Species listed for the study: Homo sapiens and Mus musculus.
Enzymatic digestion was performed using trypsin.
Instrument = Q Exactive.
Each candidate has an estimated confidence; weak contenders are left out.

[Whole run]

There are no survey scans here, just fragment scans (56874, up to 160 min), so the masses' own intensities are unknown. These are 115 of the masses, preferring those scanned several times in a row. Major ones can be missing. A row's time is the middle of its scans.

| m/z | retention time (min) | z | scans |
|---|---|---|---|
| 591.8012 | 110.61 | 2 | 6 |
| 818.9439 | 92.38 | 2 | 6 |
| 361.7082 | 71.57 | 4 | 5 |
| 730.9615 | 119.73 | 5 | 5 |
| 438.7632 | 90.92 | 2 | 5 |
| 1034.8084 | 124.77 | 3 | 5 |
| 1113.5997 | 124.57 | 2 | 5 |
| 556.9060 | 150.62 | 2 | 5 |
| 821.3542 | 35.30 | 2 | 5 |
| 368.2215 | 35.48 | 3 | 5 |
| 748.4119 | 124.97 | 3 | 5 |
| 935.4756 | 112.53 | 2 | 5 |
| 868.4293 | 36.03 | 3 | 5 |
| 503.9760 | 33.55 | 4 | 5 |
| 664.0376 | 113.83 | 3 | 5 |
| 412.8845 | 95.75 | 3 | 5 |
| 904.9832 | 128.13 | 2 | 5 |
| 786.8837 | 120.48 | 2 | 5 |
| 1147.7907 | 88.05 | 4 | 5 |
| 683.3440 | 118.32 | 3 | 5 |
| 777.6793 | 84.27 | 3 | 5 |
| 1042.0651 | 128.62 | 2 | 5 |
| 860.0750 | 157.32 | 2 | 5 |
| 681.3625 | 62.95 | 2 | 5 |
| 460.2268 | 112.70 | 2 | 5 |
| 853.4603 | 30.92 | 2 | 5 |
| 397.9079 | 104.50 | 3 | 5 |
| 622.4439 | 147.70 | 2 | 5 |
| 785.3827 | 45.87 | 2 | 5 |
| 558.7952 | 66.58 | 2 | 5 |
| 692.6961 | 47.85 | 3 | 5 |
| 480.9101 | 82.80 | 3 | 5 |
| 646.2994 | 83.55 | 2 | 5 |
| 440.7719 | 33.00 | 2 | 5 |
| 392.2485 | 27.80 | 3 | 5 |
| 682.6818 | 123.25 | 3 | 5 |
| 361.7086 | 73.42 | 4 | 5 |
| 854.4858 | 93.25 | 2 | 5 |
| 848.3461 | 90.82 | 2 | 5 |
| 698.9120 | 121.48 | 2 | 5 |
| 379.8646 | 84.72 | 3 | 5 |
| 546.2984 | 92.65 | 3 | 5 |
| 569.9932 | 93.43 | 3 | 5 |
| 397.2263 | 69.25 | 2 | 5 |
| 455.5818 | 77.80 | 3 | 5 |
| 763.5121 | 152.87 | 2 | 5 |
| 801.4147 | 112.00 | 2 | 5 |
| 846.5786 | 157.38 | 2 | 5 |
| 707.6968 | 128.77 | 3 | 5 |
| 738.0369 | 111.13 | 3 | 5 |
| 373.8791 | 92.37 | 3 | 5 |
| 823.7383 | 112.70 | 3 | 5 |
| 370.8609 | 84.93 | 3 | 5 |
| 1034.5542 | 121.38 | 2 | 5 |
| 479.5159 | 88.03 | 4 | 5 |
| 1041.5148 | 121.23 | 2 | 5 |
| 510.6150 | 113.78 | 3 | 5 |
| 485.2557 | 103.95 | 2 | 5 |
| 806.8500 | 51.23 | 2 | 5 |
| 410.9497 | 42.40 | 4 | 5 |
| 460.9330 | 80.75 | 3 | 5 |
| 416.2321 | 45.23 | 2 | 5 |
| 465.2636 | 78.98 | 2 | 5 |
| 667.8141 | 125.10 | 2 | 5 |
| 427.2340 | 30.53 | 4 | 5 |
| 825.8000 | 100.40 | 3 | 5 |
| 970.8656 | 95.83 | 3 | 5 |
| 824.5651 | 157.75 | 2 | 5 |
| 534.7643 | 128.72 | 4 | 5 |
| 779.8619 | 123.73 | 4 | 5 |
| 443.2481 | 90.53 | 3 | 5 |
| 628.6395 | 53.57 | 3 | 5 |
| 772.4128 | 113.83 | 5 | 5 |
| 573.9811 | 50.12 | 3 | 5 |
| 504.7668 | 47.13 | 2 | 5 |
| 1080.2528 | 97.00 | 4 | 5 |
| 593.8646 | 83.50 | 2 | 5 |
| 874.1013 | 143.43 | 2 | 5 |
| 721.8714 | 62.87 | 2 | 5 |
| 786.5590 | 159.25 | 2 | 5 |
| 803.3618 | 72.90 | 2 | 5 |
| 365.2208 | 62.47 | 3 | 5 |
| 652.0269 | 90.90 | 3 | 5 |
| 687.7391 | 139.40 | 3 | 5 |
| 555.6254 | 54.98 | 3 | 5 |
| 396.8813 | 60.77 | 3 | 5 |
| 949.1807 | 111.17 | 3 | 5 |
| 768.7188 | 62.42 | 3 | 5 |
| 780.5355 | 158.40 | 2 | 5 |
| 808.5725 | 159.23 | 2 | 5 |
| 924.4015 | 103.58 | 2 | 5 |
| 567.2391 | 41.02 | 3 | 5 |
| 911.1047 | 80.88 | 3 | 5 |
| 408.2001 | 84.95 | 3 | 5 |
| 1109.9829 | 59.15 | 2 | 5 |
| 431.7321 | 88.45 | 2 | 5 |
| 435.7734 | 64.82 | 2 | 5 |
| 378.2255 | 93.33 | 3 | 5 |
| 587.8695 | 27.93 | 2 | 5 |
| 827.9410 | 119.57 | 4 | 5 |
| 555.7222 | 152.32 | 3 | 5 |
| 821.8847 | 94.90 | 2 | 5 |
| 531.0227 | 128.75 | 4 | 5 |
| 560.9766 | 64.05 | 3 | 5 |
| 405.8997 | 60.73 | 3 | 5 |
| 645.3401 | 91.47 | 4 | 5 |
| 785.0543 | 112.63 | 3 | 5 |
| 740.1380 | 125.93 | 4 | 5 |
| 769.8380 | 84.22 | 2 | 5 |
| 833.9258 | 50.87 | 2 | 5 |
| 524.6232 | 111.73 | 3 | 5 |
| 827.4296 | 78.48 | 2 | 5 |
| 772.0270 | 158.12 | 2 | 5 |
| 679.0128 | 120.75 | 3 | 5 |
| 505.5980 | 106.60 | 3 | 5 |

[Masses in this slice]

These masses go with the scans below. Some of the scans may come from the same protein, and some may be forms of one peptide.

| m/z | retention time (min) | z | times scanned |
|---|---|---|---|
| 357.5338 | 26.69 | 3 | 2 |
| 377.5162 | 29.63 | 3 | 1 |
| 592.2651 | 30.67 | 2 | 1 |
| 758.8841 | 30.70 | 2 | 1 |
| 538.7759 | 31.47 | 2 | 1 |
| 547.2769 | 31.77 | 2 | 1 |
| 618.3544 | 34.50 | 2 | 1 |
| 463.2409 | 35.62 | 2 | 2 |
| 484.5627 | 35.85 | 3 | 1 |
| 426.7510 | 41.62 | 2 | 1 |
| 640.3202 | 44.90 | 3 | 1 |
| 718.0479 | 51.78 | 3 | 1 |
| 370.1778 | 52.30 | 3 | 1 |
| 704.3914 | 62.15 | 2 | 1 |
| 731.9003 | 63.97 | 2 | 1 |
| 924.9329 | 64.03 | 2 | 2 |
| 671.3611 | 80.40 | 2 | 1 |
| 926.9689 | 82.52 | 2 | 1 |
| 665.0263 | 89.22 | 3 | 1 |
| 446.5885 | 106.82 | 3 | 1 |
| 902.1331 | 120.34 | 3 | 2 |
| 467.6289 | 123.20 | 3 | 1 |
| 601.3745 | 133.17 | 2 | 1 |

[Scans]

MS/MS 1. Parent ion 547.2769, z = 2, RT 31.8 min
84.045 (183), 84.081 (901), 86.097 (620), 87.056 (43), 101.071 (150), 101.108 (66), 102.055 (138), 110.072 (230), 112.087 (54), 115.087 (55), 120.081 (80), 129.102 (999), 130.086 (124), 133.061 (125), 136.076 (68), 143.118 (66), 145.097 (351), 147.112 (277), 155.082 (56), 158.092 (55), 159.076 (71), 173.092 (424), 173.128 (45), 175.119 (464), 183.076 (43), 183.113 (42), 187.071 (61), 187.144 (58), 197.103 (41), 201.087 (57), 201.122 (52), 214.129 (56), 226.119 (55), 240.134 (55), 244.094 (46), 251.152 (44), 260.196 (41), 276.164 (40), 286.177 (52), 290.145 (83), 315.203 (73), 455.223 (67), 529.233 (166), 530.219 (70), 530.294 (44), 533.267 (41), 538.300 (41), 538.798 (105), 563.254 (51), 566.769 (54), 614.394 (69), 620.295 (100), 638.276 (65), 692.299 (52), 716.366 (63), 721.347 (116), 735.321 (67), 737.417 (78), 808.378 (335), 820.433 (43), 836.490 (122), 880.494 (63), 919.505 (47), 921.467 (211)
Labelled peaks:
  84.045 Imm-E-18
  86.097 Imm-L/I
  101.071 Imm-Q
  102.055 Imm-E
  112.087 Imm-R-17
  145.097 a2
  155.082 b2-18
  158.092 y1-17
  173.092 b2
  175.119 y1
  276.164 y2
  286.177 b3
  533.267 y4
  620.295 y5
  721.347 y6
  808.378 y7
  921.467 y8
ID: TALSTSQETR
Certainty: secure
Source protein: Single-minded homolog 2 (SIM2, Q14190)

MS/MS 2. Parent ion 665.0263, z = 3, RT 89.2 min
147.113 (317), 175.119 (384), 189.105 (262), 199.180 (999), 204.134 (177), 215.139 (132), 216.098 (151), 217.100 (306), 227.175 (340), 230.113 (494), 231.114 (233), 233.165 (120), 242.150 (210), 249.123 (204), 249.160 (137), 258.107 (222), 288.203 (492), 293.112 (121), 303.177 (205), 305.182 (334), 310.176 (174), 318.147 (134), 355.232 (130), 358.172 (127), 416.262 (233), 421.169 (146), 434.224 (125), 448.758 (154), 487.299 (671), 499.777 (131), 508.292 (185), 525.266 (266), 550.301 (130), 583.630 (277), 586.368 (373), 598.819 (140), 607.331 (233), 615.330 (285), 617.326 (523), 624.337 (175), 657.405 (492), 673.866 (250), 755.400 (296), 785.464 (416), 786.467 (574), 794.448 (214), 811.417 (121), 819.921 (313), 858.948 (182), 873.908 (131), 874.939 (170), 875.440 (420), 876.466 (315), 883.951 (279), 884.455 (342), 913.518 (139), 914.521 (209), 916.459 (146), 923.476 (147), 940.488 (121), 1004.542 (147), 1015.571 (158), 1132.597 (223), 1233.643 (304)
Labelled peaks:
  147.113 y1
  199.180 a2
  204.134 y2
  227.175 b2
  305.182 y3
  355.232 b3
  358.172 internal-TQQ
  421.169 internal-QEY
  434.224 y4
  617.326 y11^2
  673.866 y12^2
  755.400 y13^2
  819.921 y14^2
  874.939 y15-18^2
  875.440 y15-17^2
  883.951 y15^2
  884.455 y15^2+i
  940.488 y16^2
  1004.542 y9
  1132.597 y10
  1233.643 y11
ID: ILQEYITQQSNKLETGK
Certainty: secure
Source protein: AP-1 complex subunit mu-2 (AP1M2, Q9Y6Q5)

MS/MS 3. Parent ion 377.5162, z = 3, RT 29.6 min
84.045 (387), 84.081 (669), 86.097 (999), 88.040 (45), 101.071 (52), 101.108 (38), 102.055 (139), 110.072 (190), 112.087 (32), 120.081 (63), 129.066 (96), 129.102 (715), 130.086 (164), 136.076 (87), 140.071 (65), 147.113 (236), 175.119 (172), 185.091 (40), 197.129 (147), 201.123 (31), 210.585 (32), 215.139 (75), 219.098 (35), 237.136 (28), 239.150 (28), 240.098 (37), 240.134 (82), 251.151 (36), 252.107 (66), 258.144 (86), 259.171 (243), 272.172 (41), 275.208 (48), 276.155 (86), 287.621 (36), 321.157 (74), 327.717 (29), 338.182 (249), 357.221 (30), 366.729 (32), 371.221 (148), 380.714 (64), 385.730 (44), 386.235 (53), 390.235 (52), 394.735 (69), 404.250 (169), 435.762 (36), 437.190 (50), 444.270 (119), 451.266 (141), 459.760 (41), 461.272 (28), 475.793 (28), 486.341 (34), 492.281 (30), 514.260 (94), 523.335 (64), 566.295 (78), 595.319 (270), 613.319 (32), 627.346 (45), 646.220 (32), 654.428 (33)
Labelled peaks:
  84.045 Imm-Q-17
  86.097 Imm-L/I
  88.040 Imm-D
  101.071 Imm-Q
  110.072 Imm-H
  112.087 Imm-R-17
  136.076 Imm-Y
  175.119 y1
  210.585 b5-17^2
  219.098 b5^2
  252.107 b3
  321.157 y2-17
  338.182 y2
  437.190 b5
  451.266 y3
  566.295 y4
ID: GGHGQQDLYR
Certainty: secure
Source protein: TBC1 domain family member 10B (TBC1D10B, Q4KMP7)

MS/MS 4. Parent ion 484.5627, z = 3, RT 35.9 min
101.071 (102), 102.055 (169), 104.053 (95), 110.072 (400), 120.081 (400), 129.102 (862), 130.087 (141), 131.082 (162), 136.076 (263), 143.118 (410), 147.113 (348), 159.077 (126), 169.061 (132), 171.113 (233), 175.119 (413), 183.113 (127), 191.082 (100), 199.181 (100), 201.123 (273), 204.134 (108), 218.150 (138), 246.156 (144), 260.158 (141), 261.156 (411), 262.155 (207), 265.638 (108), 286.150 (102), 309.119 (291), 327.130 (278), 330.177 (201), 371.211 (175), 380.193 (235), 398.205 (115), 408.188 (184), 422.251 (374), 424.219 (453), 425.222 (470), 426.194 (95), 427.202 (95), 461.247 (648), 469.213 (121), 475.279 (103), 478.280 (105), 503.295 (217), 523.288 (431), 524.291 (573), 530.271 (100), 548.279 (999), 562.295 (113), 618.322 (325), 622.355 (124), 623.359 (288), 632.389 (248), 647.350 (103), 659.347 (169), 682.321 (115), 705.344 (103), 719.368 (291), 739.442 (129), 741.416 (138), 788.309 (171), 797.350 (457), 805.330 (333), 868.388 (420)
Labelled peaks:
  101.071 Imm-Q
  104.053 Imm-M
  175.119 y1
  265.638 y5-18^2
  286.150 y2-17
  461.247 y4
  530.271 y5-18
  548.279 y5
  647.350 y6
  788.309 b7-17
  805.330 b7
ID: KMQMDGNVSGTQR
Certainty: probable
Source protein: Liprin-alpha-1 (PPFIA1, Q13136)
Probable second peptide in the scan: EGGTVVYGGK, charge 2, m/z 483.75; its peaks: y1 147.113, y2 204.134, y3 261.156, y4 424.219, y5 523.288, y6 622.355

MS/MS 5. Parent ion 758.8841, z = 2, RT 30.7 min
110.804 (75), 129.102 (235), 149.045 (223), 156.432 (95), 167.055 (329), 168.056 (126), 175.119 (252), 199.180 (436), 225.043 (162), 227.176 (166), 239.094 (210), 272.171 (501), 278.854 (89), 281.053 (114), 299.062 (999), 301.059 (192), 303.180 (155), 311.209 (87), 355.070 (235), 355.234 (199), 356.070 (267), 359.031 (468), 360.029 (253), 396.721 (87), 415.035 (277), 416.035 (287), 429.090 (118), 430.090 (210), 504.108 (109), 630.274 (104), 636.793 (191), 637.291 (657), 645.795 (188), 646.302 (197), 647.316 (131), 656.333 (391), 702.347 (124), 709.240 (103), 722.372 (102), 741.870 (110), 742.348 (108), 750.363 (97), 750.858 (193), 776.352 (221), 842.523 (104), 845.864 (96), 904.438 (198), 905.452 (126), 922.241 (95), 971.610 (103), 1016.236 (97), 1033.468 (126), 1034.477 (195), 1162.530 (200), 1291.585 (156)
Labelled peaks:
  175.119 y1
  199.180 a2
  227.176 b2
  303.180 y2
  355.234 b3
  630.274 y5-17
  636.793 y10-18^2
  637.291 y10-17^2
  645.795 y10^2
  646.302 y10^2+i
  647.316 y5
  702.347 y11^2
  750.363 precursor-17^2
  776.352 y6
  904.438 y7
  1162.530 y9
ID: LIQEEKENTEQR
Certainty: secure
Source protein: Liprin-alpha-1 (PPFIA1, Q13136)

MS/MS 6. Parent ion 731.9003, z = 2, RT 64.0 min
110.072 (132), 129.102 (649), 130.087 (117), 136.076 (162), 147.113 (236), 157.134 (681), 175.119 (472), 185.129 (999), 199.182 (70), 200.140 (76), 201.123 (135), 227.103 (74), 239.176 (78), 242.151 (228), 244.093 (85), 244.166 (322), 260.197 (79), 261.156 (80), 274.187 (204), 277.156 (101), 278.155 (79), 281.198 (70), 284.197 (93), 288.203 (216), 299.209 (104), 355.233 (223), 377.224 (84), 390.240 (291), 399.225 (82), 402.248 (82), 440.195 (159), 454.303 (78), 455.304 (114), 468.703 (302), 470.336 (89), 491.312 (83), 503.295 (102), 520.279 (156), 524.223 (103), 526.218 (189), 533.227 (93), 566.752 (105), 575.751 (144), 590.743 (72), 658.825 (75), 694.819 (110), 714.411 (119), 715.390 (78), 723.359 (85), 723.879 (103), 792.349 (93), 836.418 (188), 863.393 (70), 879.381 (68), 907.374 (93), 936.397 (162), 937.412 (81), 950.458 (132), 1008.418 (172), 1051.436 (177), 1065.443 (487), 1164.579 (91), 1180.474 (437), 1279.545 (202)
Labelled peaks:
  129.102 y1-18
  130.087 y1-17
  136.076 Imm-Y
  147.113 y1
  200.140 b2
  260.197 y2
  281.198 b3-18
  299.209 b3
  836.418 y7
  950.458 y8
  1164.579 y10
ID: KAVTLNPDNSYIK
Certainty: probable
Source protein: Interferon-induced protein with tetratricopeptide repeats 5 (IFIT5, Q13325)

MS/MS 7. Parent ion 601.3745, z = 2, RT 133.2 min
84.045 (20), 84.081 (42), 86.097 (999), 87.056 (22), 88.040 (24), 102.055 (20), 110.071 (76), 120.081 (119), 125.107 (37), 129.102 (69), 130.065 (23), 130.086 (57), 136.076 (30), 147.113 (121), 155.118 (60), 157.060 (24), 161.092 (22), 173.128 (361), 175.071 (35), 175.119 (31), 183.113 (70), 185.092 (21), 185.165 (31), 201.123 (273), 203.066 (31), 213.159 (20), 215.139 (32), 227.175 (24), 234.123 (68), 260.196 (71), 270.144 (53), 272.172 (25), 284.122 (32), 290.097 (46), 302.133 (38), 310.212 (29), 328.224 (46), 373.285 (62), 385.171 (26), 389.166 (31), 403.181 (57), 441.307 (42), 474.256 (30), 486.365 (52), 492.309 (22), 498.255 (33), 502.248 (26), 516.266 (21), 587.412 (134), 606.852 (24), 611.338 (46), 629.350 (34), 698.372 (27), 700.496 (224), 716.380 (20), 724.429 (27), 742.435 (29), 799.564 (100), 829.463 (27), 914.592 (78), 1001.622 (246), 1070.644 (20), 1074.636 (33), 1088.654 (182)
Labelled peaks:
  84.081 Imm-K-17
  86.097 Imm-L/I
  88.040 Imm-D
  129.102 y1-18
  130.086 y1-17
  147.113 y1
  157.060 internal-SS-18
  173.128 a2
  175.071 internal-SS
  183.113 b2-18
  185.165 internal-VL-28
  201.123 b2
  203.066 internal-SD
  213.159 internal-VL
  215.139 internal-LT
  227.175 internal-LL
  260.196 y2
  270.144 b3-18
  284.122 internal-SDV-18
  290.097 internal-SSD
  302.133 internal-SDV
  310.212 internal-LTL-18
  328.224 internal-LTL
  385.171 b4-18
  389.166 internal-SSDV
  403.181 b4
  441.307 internal-LTLL
  474.256 a5
  486.365 y4
  492.309 y9-18^2
  502.248 b5
  587.412 y5
  698.372 b7-18
  700.496 y6
  716.380 b7
  799.564 y7
  829.463 b8
  914.592 y8
  1001.622 y9
  1070.644 y10-18
  1088.654 y10
ID: LSSDVLTLLIK
Certainty: secure
Source protein: Lon protease homolog, mitochondrial (LONP1, P36776)

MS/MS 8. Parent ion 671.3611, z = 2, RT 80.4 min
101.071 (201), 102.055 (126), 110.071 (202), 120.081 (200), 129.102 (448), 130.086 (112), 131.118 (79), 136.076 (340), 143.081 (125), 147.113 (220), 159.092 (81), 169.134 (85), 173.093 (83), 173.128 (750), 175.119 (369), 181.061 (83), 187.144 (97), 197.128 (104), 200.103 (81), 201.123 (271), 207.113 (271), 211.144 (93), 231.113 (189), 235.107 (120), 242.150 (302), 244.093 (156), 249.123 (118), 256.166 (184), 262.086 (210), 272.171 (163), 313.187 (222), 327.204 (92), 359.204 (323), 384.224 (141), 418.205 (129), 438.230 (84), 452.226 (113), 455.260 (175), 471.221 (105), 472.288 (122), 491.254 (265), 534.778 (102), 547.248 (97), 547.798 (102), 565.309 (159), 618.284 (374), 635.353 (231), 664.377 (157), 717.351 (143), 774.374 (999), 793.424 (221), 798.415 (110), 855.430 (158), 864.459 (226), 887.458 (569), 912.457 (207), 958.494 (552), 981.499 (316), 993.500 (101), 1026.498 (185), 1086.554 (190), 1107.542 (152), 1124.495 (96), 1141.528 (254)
Labelled peaks:
  101.071 Imm-Q
  102.055 Imm-E
  143.081 b2
  175.119 y1
  242.150 internal-ALG
  244.093 internal-EGG
  256.166 b3
  313.187 internal-ALQ
  384.224 b4
  418.205 y4
  438.230 b5-17
  455.260 b5
  534.778 y11-18^2
  547.248 y5
  618.284 y6
  717.351 y7
  774.374 y8
  887.458 y9
  958.494 y10
  1086.554 y11
ID: AALQALGVAEGGER
Certainty: secure
Source protein: Phosphatidylinositol 3-kinase regulatory subunit beta (PIK3R2, O00459)
Probable second peptide in the scan: SLDNGGYYISPR, charge 2, m/z 671.33; its peaks: b2 201.123, y2 272.171, y3 359.204, y4 472.288, y5 635.353, y6 798.415, y7 855.430, y8 912.457, y9 1026.498, y10 1141.528

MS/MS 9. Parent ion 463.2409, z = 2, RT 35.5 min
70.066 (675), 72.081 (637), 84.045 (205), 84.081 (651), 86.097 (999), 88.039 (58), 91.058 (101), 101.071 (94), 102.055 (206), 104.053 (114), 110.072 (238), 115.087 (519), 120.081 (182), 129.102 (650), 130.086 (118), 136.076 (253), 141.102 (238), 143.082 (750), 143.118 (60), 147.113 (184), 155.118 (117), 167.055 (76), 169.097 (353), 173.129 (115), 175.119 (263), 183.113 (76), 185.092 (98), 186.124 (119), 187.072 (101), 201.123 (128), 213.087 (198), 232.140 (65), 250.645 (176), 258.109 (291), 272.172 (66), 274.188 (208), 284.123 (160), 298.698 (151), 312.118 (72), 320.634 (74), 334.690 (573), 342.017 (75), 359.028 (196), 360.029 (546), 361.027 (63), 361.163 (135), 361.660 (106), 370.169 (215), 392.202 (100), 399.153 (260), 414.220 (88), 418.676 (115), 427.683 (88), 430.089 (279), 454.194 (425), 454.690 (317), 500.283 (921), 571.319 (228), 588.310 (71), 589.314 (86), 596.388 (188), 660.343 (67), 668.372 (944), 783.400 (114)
Labelled peaks:
  70.066 Imm-P
  72.081 Imm-V
  84.045 Imm-E-18
  88.039 Imm-D
  102.055 Imm-E
  115.087 a2
  143.082 b2
  175.119 y1
  250.645 y4^2
  258.109 b3
  274.188 y2
  284.123 internal-ADP
  334.690 y6^2
  392.202 y7^2
  500.283 y4
  571.319 y5
  668.372 y6
  783.400 y7
ID: AADPAPEVR
Certainty: secure
Source protein: Mitotic interactor and substrate of PLK1 (MISP, Q8IVT2)

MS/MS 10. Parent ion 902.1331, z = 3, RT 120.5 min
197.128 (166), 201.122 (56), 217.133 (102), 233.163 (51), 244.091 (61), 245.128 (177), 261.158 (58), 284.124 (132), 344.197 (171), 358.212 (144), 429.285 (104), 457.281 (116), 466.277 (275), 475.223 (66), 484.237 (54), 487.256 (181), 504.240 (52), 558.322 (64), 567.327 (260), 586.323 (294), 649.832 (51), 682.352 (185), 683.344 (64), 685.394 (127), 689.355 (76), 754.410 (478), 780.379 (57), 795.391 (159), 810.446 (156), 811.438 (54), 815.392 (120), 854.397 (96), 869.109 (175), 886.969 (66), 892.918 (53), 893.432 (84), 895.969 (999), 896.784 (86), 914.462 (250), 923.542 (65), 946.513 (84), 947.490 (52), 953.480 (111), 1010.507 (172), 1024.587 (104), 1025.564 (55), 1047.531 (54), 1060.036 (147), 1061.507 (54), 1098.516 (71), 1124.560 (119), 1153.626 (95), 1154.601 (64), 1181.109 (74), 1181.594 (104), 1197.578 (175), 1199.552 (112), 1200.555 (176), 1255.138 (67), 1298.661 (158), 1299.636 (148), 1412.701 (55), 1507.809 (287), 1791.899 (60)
Labelled peaks:
  197.128 b2
  217.133 internal-PF-28
  233.163 internal-FL-28
  245.128 internal-PF
  261.158 internal-FL
  284.124 internal-PGE
  344.197 b3
  358.212 internal-PFL
  429.285 a4
  457.281 b4
  466.277 y4
  484.237 internal-PSGLE
  487.256 internal-PFLE
  567.327 y5
  586.323 b5
  682.352 y6
  685.394 b6
  754.410 y14^2
  810.446 y7
  869.109 y24^3
  886.969 y17-18^2
  895.969 y17^2
  914.462 b8
  923.542 y8
  953.480 y18^2
  1010.507 y19^2
  1024.587 y9
  1060.036 y20^2
  1124.560 y21^2
  1153.626 y10
  1181.109 y22^2
  1197.578 b11
  1507.809 y14
ID: VPFLEVNDPGEPSGLETLKDTPPPR
Certainty: secure
Source protein: Sulfotransferase 1A3 (SULT1A3, P0DMM9)

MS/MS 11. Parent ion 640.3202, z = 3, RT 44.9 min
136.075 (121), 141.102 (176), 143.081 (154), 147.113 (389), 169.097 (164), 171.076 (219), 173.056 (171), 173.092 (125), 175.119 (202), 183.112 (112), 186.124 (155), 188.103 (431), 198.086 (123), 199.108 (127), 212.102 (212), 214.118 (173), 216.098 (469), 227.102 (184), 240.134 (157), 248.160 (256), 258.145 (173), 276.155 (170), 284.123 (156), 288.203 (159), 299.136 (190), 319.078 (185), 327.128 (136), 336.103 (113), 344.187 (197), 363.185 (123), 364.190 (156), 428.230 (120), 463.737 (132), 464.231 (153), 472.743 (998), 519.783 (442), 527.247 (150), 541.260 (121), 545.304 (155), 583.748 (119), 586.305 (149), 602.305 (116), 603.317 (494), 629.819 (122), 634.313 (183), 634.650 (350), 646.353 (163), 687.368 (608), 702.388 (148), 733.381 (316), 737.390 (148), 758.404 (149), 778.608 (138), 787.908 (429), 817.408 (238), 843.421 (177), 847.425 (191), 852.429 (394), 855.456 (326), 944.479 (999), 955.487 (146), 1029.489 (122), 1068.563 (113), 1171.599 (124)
Labelled peaks:
  147.113 y1
  188.103 a2
  198.086 b2-18
  216.098 b2
  258.145 y2-18
  276.155 y2
  327.128 b3-18
  586.305 y10^2
  602.305 y16^3
  603.317 y5
  629.819 y11^2
  634.313 precursor-18^3
  634.650 precursor-17^3
  702.388 y6
  737.390 y13^2
  787.908 y14^2
  817.408 y7
  843.421 y15-18^2
  852.429 y15^2
  1171.599 y10
ID: NTETSKSPEKDVPMVEK
Certainty: secure
Source protein: AP-3 complex subunit delta-1 (AP3D1, O14617)

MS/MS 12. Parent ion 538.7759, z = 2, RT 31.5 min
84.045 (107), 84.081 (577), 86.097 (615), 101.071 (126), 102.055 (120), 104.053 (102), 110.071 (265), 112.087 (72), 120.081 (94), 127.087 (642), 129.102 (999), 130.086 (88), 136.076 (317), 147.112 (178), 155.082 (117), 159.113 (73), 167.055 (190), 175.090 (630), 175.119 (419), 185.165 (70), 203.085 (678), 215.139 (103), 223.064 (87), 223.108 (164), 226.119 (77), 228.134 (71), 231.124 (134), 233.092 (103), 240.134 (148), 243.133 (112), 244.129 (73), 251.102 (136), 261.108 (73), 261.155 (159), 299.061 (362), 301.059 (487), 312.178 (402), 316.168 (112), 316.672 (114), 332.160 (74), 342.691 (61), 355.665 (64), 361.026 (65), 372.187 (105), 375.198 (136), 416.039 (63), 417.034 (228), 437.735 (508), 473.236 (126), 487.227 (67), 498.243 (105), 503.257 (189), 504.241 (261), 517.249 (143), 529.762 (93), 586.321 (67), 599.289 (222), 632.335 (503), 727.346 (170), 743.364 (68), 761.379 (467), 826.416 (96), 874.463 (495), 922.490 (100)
Labelled peaks:
  84.045 Imm-E-18
  84.081 Imm-K-17
  86.097 Imm-L/I
  102.055 Imm-E
  104.053 Imm-M
  112.087 Imm-R-17
  175.090 a2
  175.119 y1
  203.085 b2
  316.168 b3
  316.672 y5^2
  372.187 y6-18^2
  375.198 y3
  437.735 y7^2
  503.257 y8^2
  504.241 y4
  632.335 y5
  743.364 y6-18
  761.379 y6
  874.463 y7
ID: AMLEKEAER
Certainty: secure
Source protein: ATP-binding cassette sub-family F member 2 (ABCF2, Q9UG63)
Probable second peptide in the scan: YSVQTADHR, charge 2, m/z 538.76; its peaks: b2 251.102, y2 312.178, y4 498.243, y5 599.289, y6 727.346, y7 826.416

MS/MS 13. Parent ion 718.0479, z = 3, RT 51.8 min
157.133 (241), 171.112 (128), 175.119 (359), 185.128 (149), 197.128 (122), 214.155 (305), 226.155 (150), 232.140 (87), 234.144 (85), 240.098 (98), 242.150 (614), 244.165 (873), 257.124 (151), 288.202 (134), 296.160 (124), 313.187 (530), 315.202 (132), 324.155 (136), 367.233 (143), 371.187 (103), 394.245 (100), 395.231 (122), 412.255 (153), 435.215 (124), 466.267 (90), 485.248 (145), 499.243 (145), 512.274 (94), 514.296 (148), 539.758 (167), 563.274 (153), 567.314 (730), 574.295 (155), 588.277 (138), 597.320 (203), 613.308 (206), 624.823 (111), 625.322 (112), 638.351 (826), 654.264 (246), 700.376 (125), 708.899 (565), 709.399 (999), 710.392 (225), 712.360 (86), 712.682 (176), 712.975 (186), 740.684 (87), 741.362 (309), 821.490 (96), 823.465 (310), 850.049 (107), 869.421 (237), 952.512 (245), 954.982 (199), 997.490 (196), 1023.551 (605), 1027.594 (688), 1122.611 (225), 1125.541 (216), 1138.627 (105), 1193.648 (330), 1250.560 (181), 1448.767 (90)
Labelled peaks:
  226.155 y2-18
  244.165 y2
  324.155 internal-PPE
  371.187 b6^2
  435.215 b7^2
  485.248 b4
  499.243 b8^2
  514.296 y9^2
  563.274 b9^2
  567.314 y5
  613.308 b5
  741.362 b6
  869.421 b7
  954.982 b16^2
  997.490 b8
  1027.594 y9
  1125.541 b9
  1138.627 y10-17
  1448.767 b12
ID: AREQQQQQQPLLHPPEPK
Certainty: secure
Source protein: Insulin receptor substrate 1 (IRS1, P35568)
Probable second peptide in the scan: QLAVAEGKPPEAPK, charge 2, m/z 717.90; its peaks: b2 242.150, b3 313.187, y3 315.202, b4 412.255, y6 638.351, y8 823.465, y9 952.512, y10 1023.551, y11 1122.611, y12 1193.648

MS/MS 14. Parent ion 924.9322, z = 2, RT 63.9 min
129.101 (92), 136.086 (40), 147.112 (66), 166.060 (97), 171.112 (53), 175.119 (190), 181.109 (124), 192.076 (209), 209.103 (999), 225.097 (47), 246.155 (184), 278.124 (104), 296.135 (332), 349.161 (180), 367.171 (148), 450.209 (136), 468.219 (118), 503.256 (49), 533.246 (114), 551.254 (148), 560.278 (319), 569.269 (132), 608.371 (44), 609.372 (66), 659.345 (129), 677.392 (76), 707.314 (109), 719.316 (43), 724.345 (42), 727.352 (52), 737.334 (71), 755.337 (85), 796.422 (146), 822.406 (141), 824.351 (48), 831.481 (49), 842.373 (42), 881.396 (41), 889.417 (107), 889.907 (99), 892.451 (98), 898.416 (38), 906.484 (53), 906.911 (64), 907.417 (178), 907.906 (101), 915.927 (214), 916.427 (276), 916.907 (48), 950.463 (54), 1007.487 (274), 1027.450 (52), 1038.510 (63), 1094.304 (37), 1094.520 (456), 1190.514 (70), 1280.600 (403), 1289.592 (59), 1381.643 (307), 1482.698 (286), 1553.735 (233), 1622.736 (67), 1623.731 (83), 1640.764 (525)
Labelled peaks: no assignments
ID: no peptide assigned

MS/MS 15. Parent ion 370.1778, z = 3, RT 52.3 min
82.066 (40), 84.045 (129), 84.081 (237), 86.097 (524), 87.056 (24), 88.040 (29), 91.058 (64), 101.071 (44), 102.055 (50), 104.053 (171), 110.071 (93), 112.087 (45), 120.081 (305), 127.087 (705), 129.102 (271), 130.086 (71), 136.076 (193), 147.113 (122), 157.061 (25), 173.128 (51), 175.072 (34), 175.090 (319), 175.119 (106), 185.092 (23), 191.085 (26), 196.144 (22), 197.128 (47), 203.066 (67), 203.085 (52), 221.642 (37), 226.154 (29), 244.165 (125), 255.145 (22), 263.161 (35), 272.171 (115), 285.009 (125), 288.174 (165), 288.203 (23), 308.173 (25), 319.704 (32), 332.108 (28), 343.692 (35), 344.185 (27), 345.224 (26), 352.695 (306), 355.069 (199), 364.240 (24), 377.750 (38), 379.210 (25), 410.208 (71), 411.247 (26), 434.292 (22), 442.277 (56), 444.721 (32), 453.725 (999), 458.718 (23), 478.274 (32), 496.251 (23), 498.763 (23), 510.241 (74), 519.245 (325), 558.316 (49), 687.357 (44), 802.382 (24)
Labelled peaks:
  84.045 Imm-E-18
  88.040 Imm-D
  102.055 Imm-E
  104.053 Imm-M
  112.087 Imm-R-17
  120.081 Imm-F
  175.072 internal-SD-28
  175.090 a2
  175.119 y1
  203.066 internal-SD
  203.085 b2
  255.145 y2-17
  272.171 y2
  288.174 y4^2
  332.108 internal-SDE
  343.692 y5-18^2
  344.185 y5-17^2
  352.695 y5^2
  410.208 y6^2
  411.247 y3-17
  444.721 y7-18^2
  453.725 y7^2
  510.241 y8-18^2
  519.245 y8^2
  558.316 y4-17
  687.357 y5-17
  802.382 y6-17
ID: AMSDEFRPR
Certainty: secure
Source protein: Insulin receptor substrate 1 (IRS1, P35568)

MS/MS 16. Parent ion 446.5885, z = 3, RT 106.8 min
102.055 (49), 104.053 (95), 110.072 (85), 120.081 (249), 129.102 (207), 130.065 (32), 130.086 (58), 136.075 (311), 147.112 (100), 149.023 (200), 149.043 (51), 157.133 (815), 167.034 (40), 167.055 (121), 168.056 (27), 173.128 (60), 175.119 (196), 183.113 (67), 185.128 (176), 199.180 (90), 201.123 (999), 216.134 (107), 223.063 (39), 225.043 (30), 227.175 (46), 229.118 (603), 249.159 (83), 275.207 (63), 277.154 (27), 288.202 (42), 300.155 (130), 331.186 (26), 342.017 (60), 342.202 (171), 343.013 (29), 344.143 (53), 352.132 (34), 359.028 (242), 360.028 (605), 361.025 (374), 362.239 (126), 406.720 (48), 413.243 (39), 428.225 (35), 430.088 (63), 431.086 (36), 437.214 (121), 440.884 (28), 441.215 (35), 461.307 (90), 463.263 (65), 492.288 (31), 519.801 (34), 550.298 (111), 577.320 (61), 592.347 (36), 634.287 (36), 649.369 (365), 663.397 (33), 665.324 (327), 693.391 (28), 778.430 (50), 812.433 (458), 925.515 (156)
Labelled peaks:
  104.053 Imm-M
  129.102 y1-18
  130.086 y1-17
  136.075 Imm-Y
  147.112 y1
  157.133 a2
  185.128 b2
  275.207 y2
  300.155 b3
  342.202 internal-LDL
  352.132 internal-YGM
  362.239 y3
  406.720 y7^2
  413.243 b4
  461.307 y4
  463.263 y8^2
  519.801 y9^2
  577.320 y10^2
  592.347 y5
  649.369 y6
  812.433 y7
  925.515 y8
ID: ALDLLYGMVSKK
Certainty: secure
Source protein: AP-3 complex subunit delta-1 (AP3D1, O14617)

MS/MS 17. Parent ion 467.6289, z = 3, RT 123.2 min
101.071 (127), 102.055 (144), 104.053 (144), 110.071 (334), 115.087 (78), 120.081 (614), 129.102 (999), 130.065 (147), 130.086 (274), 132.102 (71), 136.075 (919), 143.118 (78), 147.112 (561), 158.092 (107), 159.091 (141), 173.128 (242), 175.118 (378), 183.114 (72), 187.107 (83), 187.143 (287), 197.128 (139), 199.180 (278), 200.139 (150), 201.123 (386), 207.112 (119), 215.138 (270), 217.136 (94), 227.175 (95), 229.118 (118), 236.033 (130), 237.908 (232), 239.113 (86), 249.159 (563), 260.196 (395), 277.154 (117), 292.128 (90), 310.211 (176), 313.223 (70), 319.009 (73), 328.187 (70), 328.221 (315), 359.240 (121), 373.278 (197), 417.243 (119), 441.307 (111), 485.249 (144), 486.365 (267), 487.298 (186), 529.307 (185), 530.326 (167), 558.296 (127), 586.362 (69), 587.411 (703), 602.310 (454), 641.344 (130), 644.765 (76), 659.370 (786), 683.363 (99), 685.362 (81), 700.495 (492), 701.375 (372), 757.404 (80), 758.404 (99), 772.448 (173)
Compared with scan 7, the neutral mass is about 199.13 Da heavier. Recurring here: scan 7's y1, y2, y4, y5 and y6. Shifted by that mass: that scan's b4 to 602.310 (b6 here), b5 to 701.375 (b7 here).
Labelled peaks:
  129.102 y1-18
  130.086 y1-17
  147.112 y1
  183.114 b2-17
  187.143 y3^2
  200.139 b2
  260.196 y2
  310.211 internal-LTL-18
  313.223 b3
  328.187 internal-DVL
  328.221 internal-LTL
  373.278 y3
  441.307 internal-LTLL
  486.365 y4
  587.411 y5
  602.310 b6
  683.363 b7-18
  700.495 y6
  701.375 b7
ID: AKLSSDVLTLLIK
Certainty: secure
Source protein: Lon protease homolog, mitochondrial (LONP1, P36776)

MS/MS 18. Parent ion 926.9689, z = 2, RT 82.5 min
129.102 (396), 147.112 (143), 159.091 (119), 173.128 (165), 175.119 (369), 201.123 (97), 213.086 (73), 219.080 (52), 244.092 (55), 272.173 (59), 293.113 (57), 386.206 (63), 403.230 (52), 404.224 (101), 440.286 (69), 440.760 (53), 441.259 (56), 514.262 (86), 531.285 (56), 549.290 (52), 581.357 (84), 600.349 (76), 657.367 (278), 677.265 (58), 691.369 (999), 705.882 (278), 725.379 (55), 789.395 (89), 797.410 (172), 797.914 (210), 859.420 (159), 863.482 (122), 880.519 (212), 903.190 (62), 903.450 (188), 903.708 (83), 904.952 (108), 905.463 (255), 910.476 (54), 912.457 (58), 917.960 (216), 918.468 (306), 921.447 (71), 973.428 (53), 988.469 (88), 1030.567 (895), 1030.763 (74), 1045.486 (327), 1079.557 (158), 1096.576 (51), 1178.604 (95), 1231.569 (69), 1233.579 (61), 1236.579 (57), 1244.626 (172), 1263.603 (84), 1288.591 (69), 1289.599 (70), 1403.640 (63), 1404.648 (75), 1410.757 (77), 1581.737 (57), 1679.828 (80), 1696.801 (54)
Labelled peaks:
  159.091 Imm-W
  175.119 y1
  440.760 y8^2
  441.259 y8^2+i
  581.357 y5-17
  691.369 y12^2
  797.410 y14^2
  797.914 y14^2+i
  863.482 y8-17
  880.519 y8
  917.960 precursor-18^2
  918.468 precursor-18^2+i
  973.428 b9
  1079.557 y10-17
  1096.576 y10
ID: ASTPDWVSEGPQPGLRR
Certainty: probable
Source protein: Mitotic interactor and substrate of PLK1 (MISP, Q8IVT2)

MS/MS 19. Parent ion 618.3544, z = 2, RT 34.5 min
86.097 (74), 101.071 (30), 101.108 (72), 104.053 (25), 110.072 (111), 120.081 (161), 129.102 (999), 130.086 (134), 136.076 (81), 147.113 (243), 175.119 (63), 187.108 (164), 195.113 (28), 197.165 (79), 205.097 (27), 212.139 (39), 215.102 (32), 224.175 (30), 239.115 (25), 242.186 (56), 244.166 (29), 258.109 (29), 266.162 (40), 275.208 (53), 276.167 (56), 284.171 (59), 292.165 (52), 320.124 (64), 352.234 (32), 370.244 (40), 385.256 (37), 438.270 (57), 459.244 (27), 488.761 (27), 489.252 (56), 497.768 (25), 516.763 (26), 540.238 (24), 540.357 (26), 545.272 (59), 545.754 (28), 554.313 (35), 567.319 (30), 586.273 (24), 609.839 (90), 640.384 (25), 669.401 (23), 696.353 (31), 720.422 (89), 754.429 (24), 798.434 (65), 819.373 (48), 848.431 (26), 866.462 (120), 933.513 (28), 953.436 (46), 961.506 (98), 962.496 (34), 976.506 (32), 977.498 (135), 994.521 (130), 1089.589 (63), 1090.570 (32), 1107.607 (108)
Labelled peaks:
  86.097 Imm-L/I
  101.071 Imm-Q
  101.108 a1
  129.102 y1-18
  130.086 y1-17
  136.076 Imm-Y
  147.113 y1
  224.175 b2-18
  242.186 b2
  275.208 y2
  292.165 internal-YK
  352.234 b3-18
  370.244 b3
  438.270 y3
  488.761 y8-18^2
  489.252 y8-17^2
  497.768 y8^2
  540.357 b5
  554.313 y9^2
  567.319 y4
  609.839 precursor-17^2
  669.401 b6
  696.353 y5
  798.434 b7
  866.462 y7
  961.506 b8
  976.506 y8-18
  977.498 y8-17
  994.521 y8
  1089.589 b9
  1090.570 y9-17
  1107.607 y9
ID: KIQGIEEYKK
Certainty: secure
Source protein: Cytoplasmic dynein 1 light intermediate chain 1 (DYNC1LI1, Q9Y6G9)

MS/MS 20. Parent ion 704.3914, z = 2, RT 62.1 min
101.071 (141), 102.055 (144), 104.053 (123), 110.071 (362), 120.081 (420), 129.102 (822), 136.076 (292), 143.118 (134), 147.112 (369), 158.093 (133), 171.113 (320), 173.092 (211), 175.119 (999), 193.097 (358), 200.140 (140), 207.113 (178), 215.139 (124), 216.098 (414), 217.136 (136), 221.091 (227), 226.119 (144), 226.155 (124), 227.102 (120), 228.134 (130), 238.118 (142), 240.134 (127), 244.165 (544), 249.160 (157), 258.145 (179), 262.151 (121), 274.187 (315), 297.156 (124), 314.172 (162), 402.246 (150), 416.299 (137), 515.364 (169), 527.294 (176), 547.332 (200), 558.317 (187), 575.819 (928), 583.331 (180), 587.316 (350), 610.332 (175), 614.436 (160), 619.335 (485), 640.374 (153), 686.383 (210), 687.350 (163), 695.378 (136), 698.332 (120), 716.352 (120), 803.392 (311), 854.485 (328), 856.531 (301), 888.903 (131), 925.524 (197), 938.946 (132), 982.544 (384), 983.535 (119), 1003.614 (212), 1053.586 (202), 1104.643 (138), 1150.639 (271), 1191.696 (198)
Labelled peaks:
  110.071 Imm-H
  143.118 a2
  158.093 y1-17
  171.113 b2
  175.119 y1
  226.119 internal-PAG
  240.134 b3-18
  258.145 b3
  262.151 y2
  297.156 internal-PAGA
  527.294 y11^2
  575.819 y12^2
  583.331 y5
  610.332 y13-18^2
  619.335 y13^2
  695.378 precursor-18^2
  854.485 y8
  925.524 y9
  982.544 y10
  1053.586 y11
  1150.639 y12
ID: VASPAGAGTLHALSR
Certainty: secure
Source protein: Guanine nucleotide exchange protein SMCR8 (SMCR8, Q8TEV9)
Probable second peptide in the scan: TNSTFNQVVLKR, charge 2, m/z 703.89; its peaks: b2 216.098, y3 416.299, y4 515.364, y5 614.436, y7 856.531

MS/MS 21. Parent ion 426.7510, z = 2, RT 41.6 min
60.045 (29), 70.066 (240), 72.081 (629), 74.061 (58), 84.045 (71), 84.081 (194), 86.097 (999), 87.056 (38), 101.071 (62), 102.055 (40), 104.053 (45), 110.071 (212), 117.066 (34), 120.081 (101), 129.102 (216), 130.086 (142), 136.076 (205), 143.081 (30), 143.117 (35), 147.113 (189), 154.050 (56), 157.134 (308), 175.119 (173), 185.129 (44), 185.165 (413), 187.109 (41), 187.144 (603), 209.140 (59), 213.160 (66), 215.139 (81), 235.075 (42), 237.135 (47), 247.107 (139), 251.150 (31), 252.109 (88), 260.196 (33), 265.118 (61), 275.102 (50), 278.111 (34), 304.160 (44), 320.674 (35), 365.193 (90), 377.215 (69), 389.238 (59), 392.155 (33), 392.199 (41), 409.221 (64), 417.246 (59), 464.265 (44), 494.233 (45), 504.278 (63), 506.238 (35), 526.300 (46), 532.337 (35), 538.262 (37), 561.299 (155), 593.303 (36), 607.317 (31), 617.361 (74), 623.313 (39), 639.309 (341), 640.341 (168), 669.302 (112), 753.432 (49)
Labelled peaks:
  72.081 Imm-V
  84.045 Imm-E-18
  84.081 Imm-K-17
  86.097 Imm-L/I
  87.056 Imm-N
  102.055 Imm-E
  110.071 Imm-H
  129.102 y1-18
  130.086 y1-17
  147.113 y1
  185.165 a2
  213.160 b2
  320.674 y5^2
  365.193 internal-NHL
  389.238 y3
  464.265 b4
  494.233 internal-NHLE
  526.300 y4
  623.313 y5-17
  640.341 y5
ID: IVNHLEK
Certainty: probable
Source protein: Nestin (Nes, Q6P5H2, Mus musculus)

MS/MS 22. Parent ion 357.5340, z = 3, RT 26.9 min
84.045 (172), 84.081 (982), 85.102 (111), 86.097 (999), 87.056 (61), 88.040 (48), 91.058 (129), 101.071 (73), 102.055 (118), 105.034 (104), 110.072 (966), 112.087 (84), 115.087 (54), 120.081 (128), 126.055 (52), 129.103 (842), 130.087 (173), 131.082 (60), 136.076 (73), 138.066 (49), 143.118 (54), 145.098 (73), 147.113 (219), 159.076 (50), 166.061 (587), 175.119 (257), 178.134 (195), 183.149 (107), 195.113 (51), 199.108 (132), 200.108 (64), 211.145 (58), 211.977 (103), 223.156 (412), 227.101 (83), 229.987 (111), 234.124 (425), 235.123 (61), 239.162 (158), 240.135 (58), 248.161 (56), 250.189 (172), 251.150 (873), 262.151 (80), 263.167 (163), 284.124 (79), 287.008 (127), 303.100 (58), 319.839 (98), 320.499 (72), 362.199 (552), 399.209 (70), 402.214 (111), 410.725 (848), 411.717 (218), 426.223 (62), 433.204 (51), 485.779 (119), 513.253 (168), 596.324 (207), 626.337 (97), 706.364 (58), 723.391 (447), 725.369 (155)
Labelled peaks:
  86.097 Imm-L/I
  87.056 Imm-N
  110.072 Imm-H
  112.087 Imm-R-17
  175.119 y1
  183.149 internal-PL-28
  195.113 internal-PP
  200.108 y3^2
  211.145 internal-PL
  223.156 a2
  251.150 b2
  262.151 y2
  319.839 y8^3
  362.199 y6^2
  399.209 y3
  402.214 y7-17^2
  410.725 y7^2
  513.253 y4
  626.337 y5
  706.364 y6-17
  723.391 y6
ID: LHPPLNHSR
Certainty: secure
Source protein: Insulin receptor substrate 1 (IRS1, P35568)

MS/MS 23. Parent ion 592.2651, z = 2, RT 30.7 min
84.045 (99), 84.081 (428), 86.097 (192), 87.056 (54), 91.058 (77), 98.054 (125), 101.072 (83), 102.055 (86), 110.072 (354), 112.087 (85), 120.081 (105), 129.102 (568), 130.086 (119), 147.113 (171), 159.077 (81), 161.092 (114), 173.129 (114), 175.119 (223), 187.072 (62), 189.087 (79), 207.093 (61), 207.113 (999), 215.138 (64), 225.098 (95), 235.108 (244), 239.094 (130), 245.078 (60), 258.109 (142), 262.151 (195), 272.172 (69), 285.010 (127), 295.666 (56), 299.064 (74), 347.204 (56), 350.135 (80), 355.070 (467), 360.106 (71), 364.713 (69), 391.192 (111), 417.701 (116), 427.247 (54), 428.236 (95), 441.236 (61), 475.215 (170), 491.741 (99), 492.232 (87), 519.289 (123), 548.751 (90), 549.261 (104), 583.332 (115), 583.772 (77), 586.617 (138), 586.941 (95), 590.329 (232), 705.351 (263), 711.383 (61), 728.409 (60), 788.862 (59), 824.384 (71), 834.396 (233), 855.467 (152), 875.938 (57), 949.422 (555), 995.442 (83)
Labelled peaks:
  84.045 Imm-E-18
  84.081 Imm-K-17
  102.055 Imm-E
  112.087 Imm-R-17
  120.081 Imm-F
  175.119 y1
  207.113 a2
  235.108 b2
  262.151 y2
  295.666 y5^2
  350.135 b3
  360.106 internal-DED
  391.192 y3
  417.701 y7^2
  475.215 y8^2
  519.289 y4
  548.751 y9^2
  590.329 y5
  705.351 y6
  834.396 y7
  949.422 y8
ID: SFDEDAKESR
Certainty: secure
Source protein: Chromatin-remodeling ATPase INO80 (INO80, Q9ULG1)

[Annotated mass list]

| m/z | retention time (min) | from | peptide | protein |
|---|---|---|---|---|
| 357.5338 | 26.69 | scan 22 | LHPPLNHSR | IRS1 |
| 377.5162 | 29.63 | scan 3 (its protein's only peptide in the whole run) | GGHGQQDLYR | TBC1D10B (rests on one peptide) |
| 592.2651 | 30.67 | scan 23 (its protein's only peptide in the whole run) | SFDEDAKESR | INO80 (rests on one peptide) |
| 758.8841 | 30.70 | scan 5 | LIQEEKENTEQR | PPFIA1 |
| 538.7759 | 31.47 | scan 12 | AMLEKEAER | ABCF2 |
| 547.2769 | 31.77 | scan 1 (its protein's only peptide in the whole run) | TALSTSQETR | SIM2 (rests on one peptide) |
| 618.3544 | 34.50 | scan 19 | KIQGIEEYKK | DYNC1LI1 |
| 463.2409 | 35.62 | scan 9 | AADPAPEVR | MISP |
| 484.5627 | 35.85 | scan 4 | KMQMDGNVSGTQR | PPFIA1 |
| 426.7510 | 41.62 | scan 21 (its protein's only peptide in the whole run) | IVNHLEK | Nes (rests on one peptide) |
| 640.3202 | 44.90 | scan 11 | NTETSKSPEKDVPMVEK | AP3D1 |
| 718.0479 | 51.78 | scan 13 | AREQQQQQQPLLHPPEPK | IRS1 |
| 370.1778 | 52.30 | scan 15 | AMSDEFRPR | IRS1 |
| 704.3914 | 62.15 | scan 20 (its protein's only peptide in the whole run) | VASPAGAGTLHALSR | SMCR8 (rests on one peptide) |
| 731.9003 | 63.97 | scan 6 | KAVTLNPDNSYIK | IFIT5 |
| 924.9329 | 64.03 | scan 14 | no label | - |
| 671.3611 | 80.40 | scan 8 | AALQALGVAEGGER | PIK3R2 |
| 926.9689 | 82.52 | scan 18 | ASTPDWVSEGPQPGLRR | MISP |
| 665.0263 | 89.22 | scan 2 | ILQEYITQQSNKLETGK | AP1M2 |
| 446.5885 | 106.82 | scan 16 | ALDLLYGMVSKK | AP3D1 |
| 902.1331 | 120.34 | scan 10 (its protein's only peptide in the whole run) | VPFLEVNDPGEPSGLETLKDTPPPR | SULT1A3 (rests on one peptide) |
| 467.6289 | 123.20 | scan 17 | AKLSSDVLTLLIK | LONP1 |
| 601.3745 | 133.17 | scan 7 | LSSDVLTLLIK | LONP1 |

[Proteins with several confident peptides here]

- Scans 4 and 5: 2 peptides of Liprin-alpha-1 (PPFIA1, Q13136). These scans cover residues 645-656 and 1179-1191 of its 1202 residues.
- Scans 7 and 17: 2 peptides of Lon protease homolog, mitochondrial (LONP1, P36776). These scans cover residues 689-701 of its 959 residues.
- Scans 9 and 18: 2 peptides of Mitotic interactor and substrate of PLK1 (MISP, Q8IVT2). These scans cover residues 375-391 and 407-415 of its 679 residues.
- Scans 11 and 16: 2 peptides of AP-3 complex subunit delta-1 (AP3D1, O14617). These scans cover residues 360-371 and 823-839 of its 1153 residues.
- Scans 13, 15 and 22: 3 peptides of Insulin receptor substrate 1 (IRS1, P35568). These scans cover residues 259-267, 365-373 and 874-891 of its 1242 residues.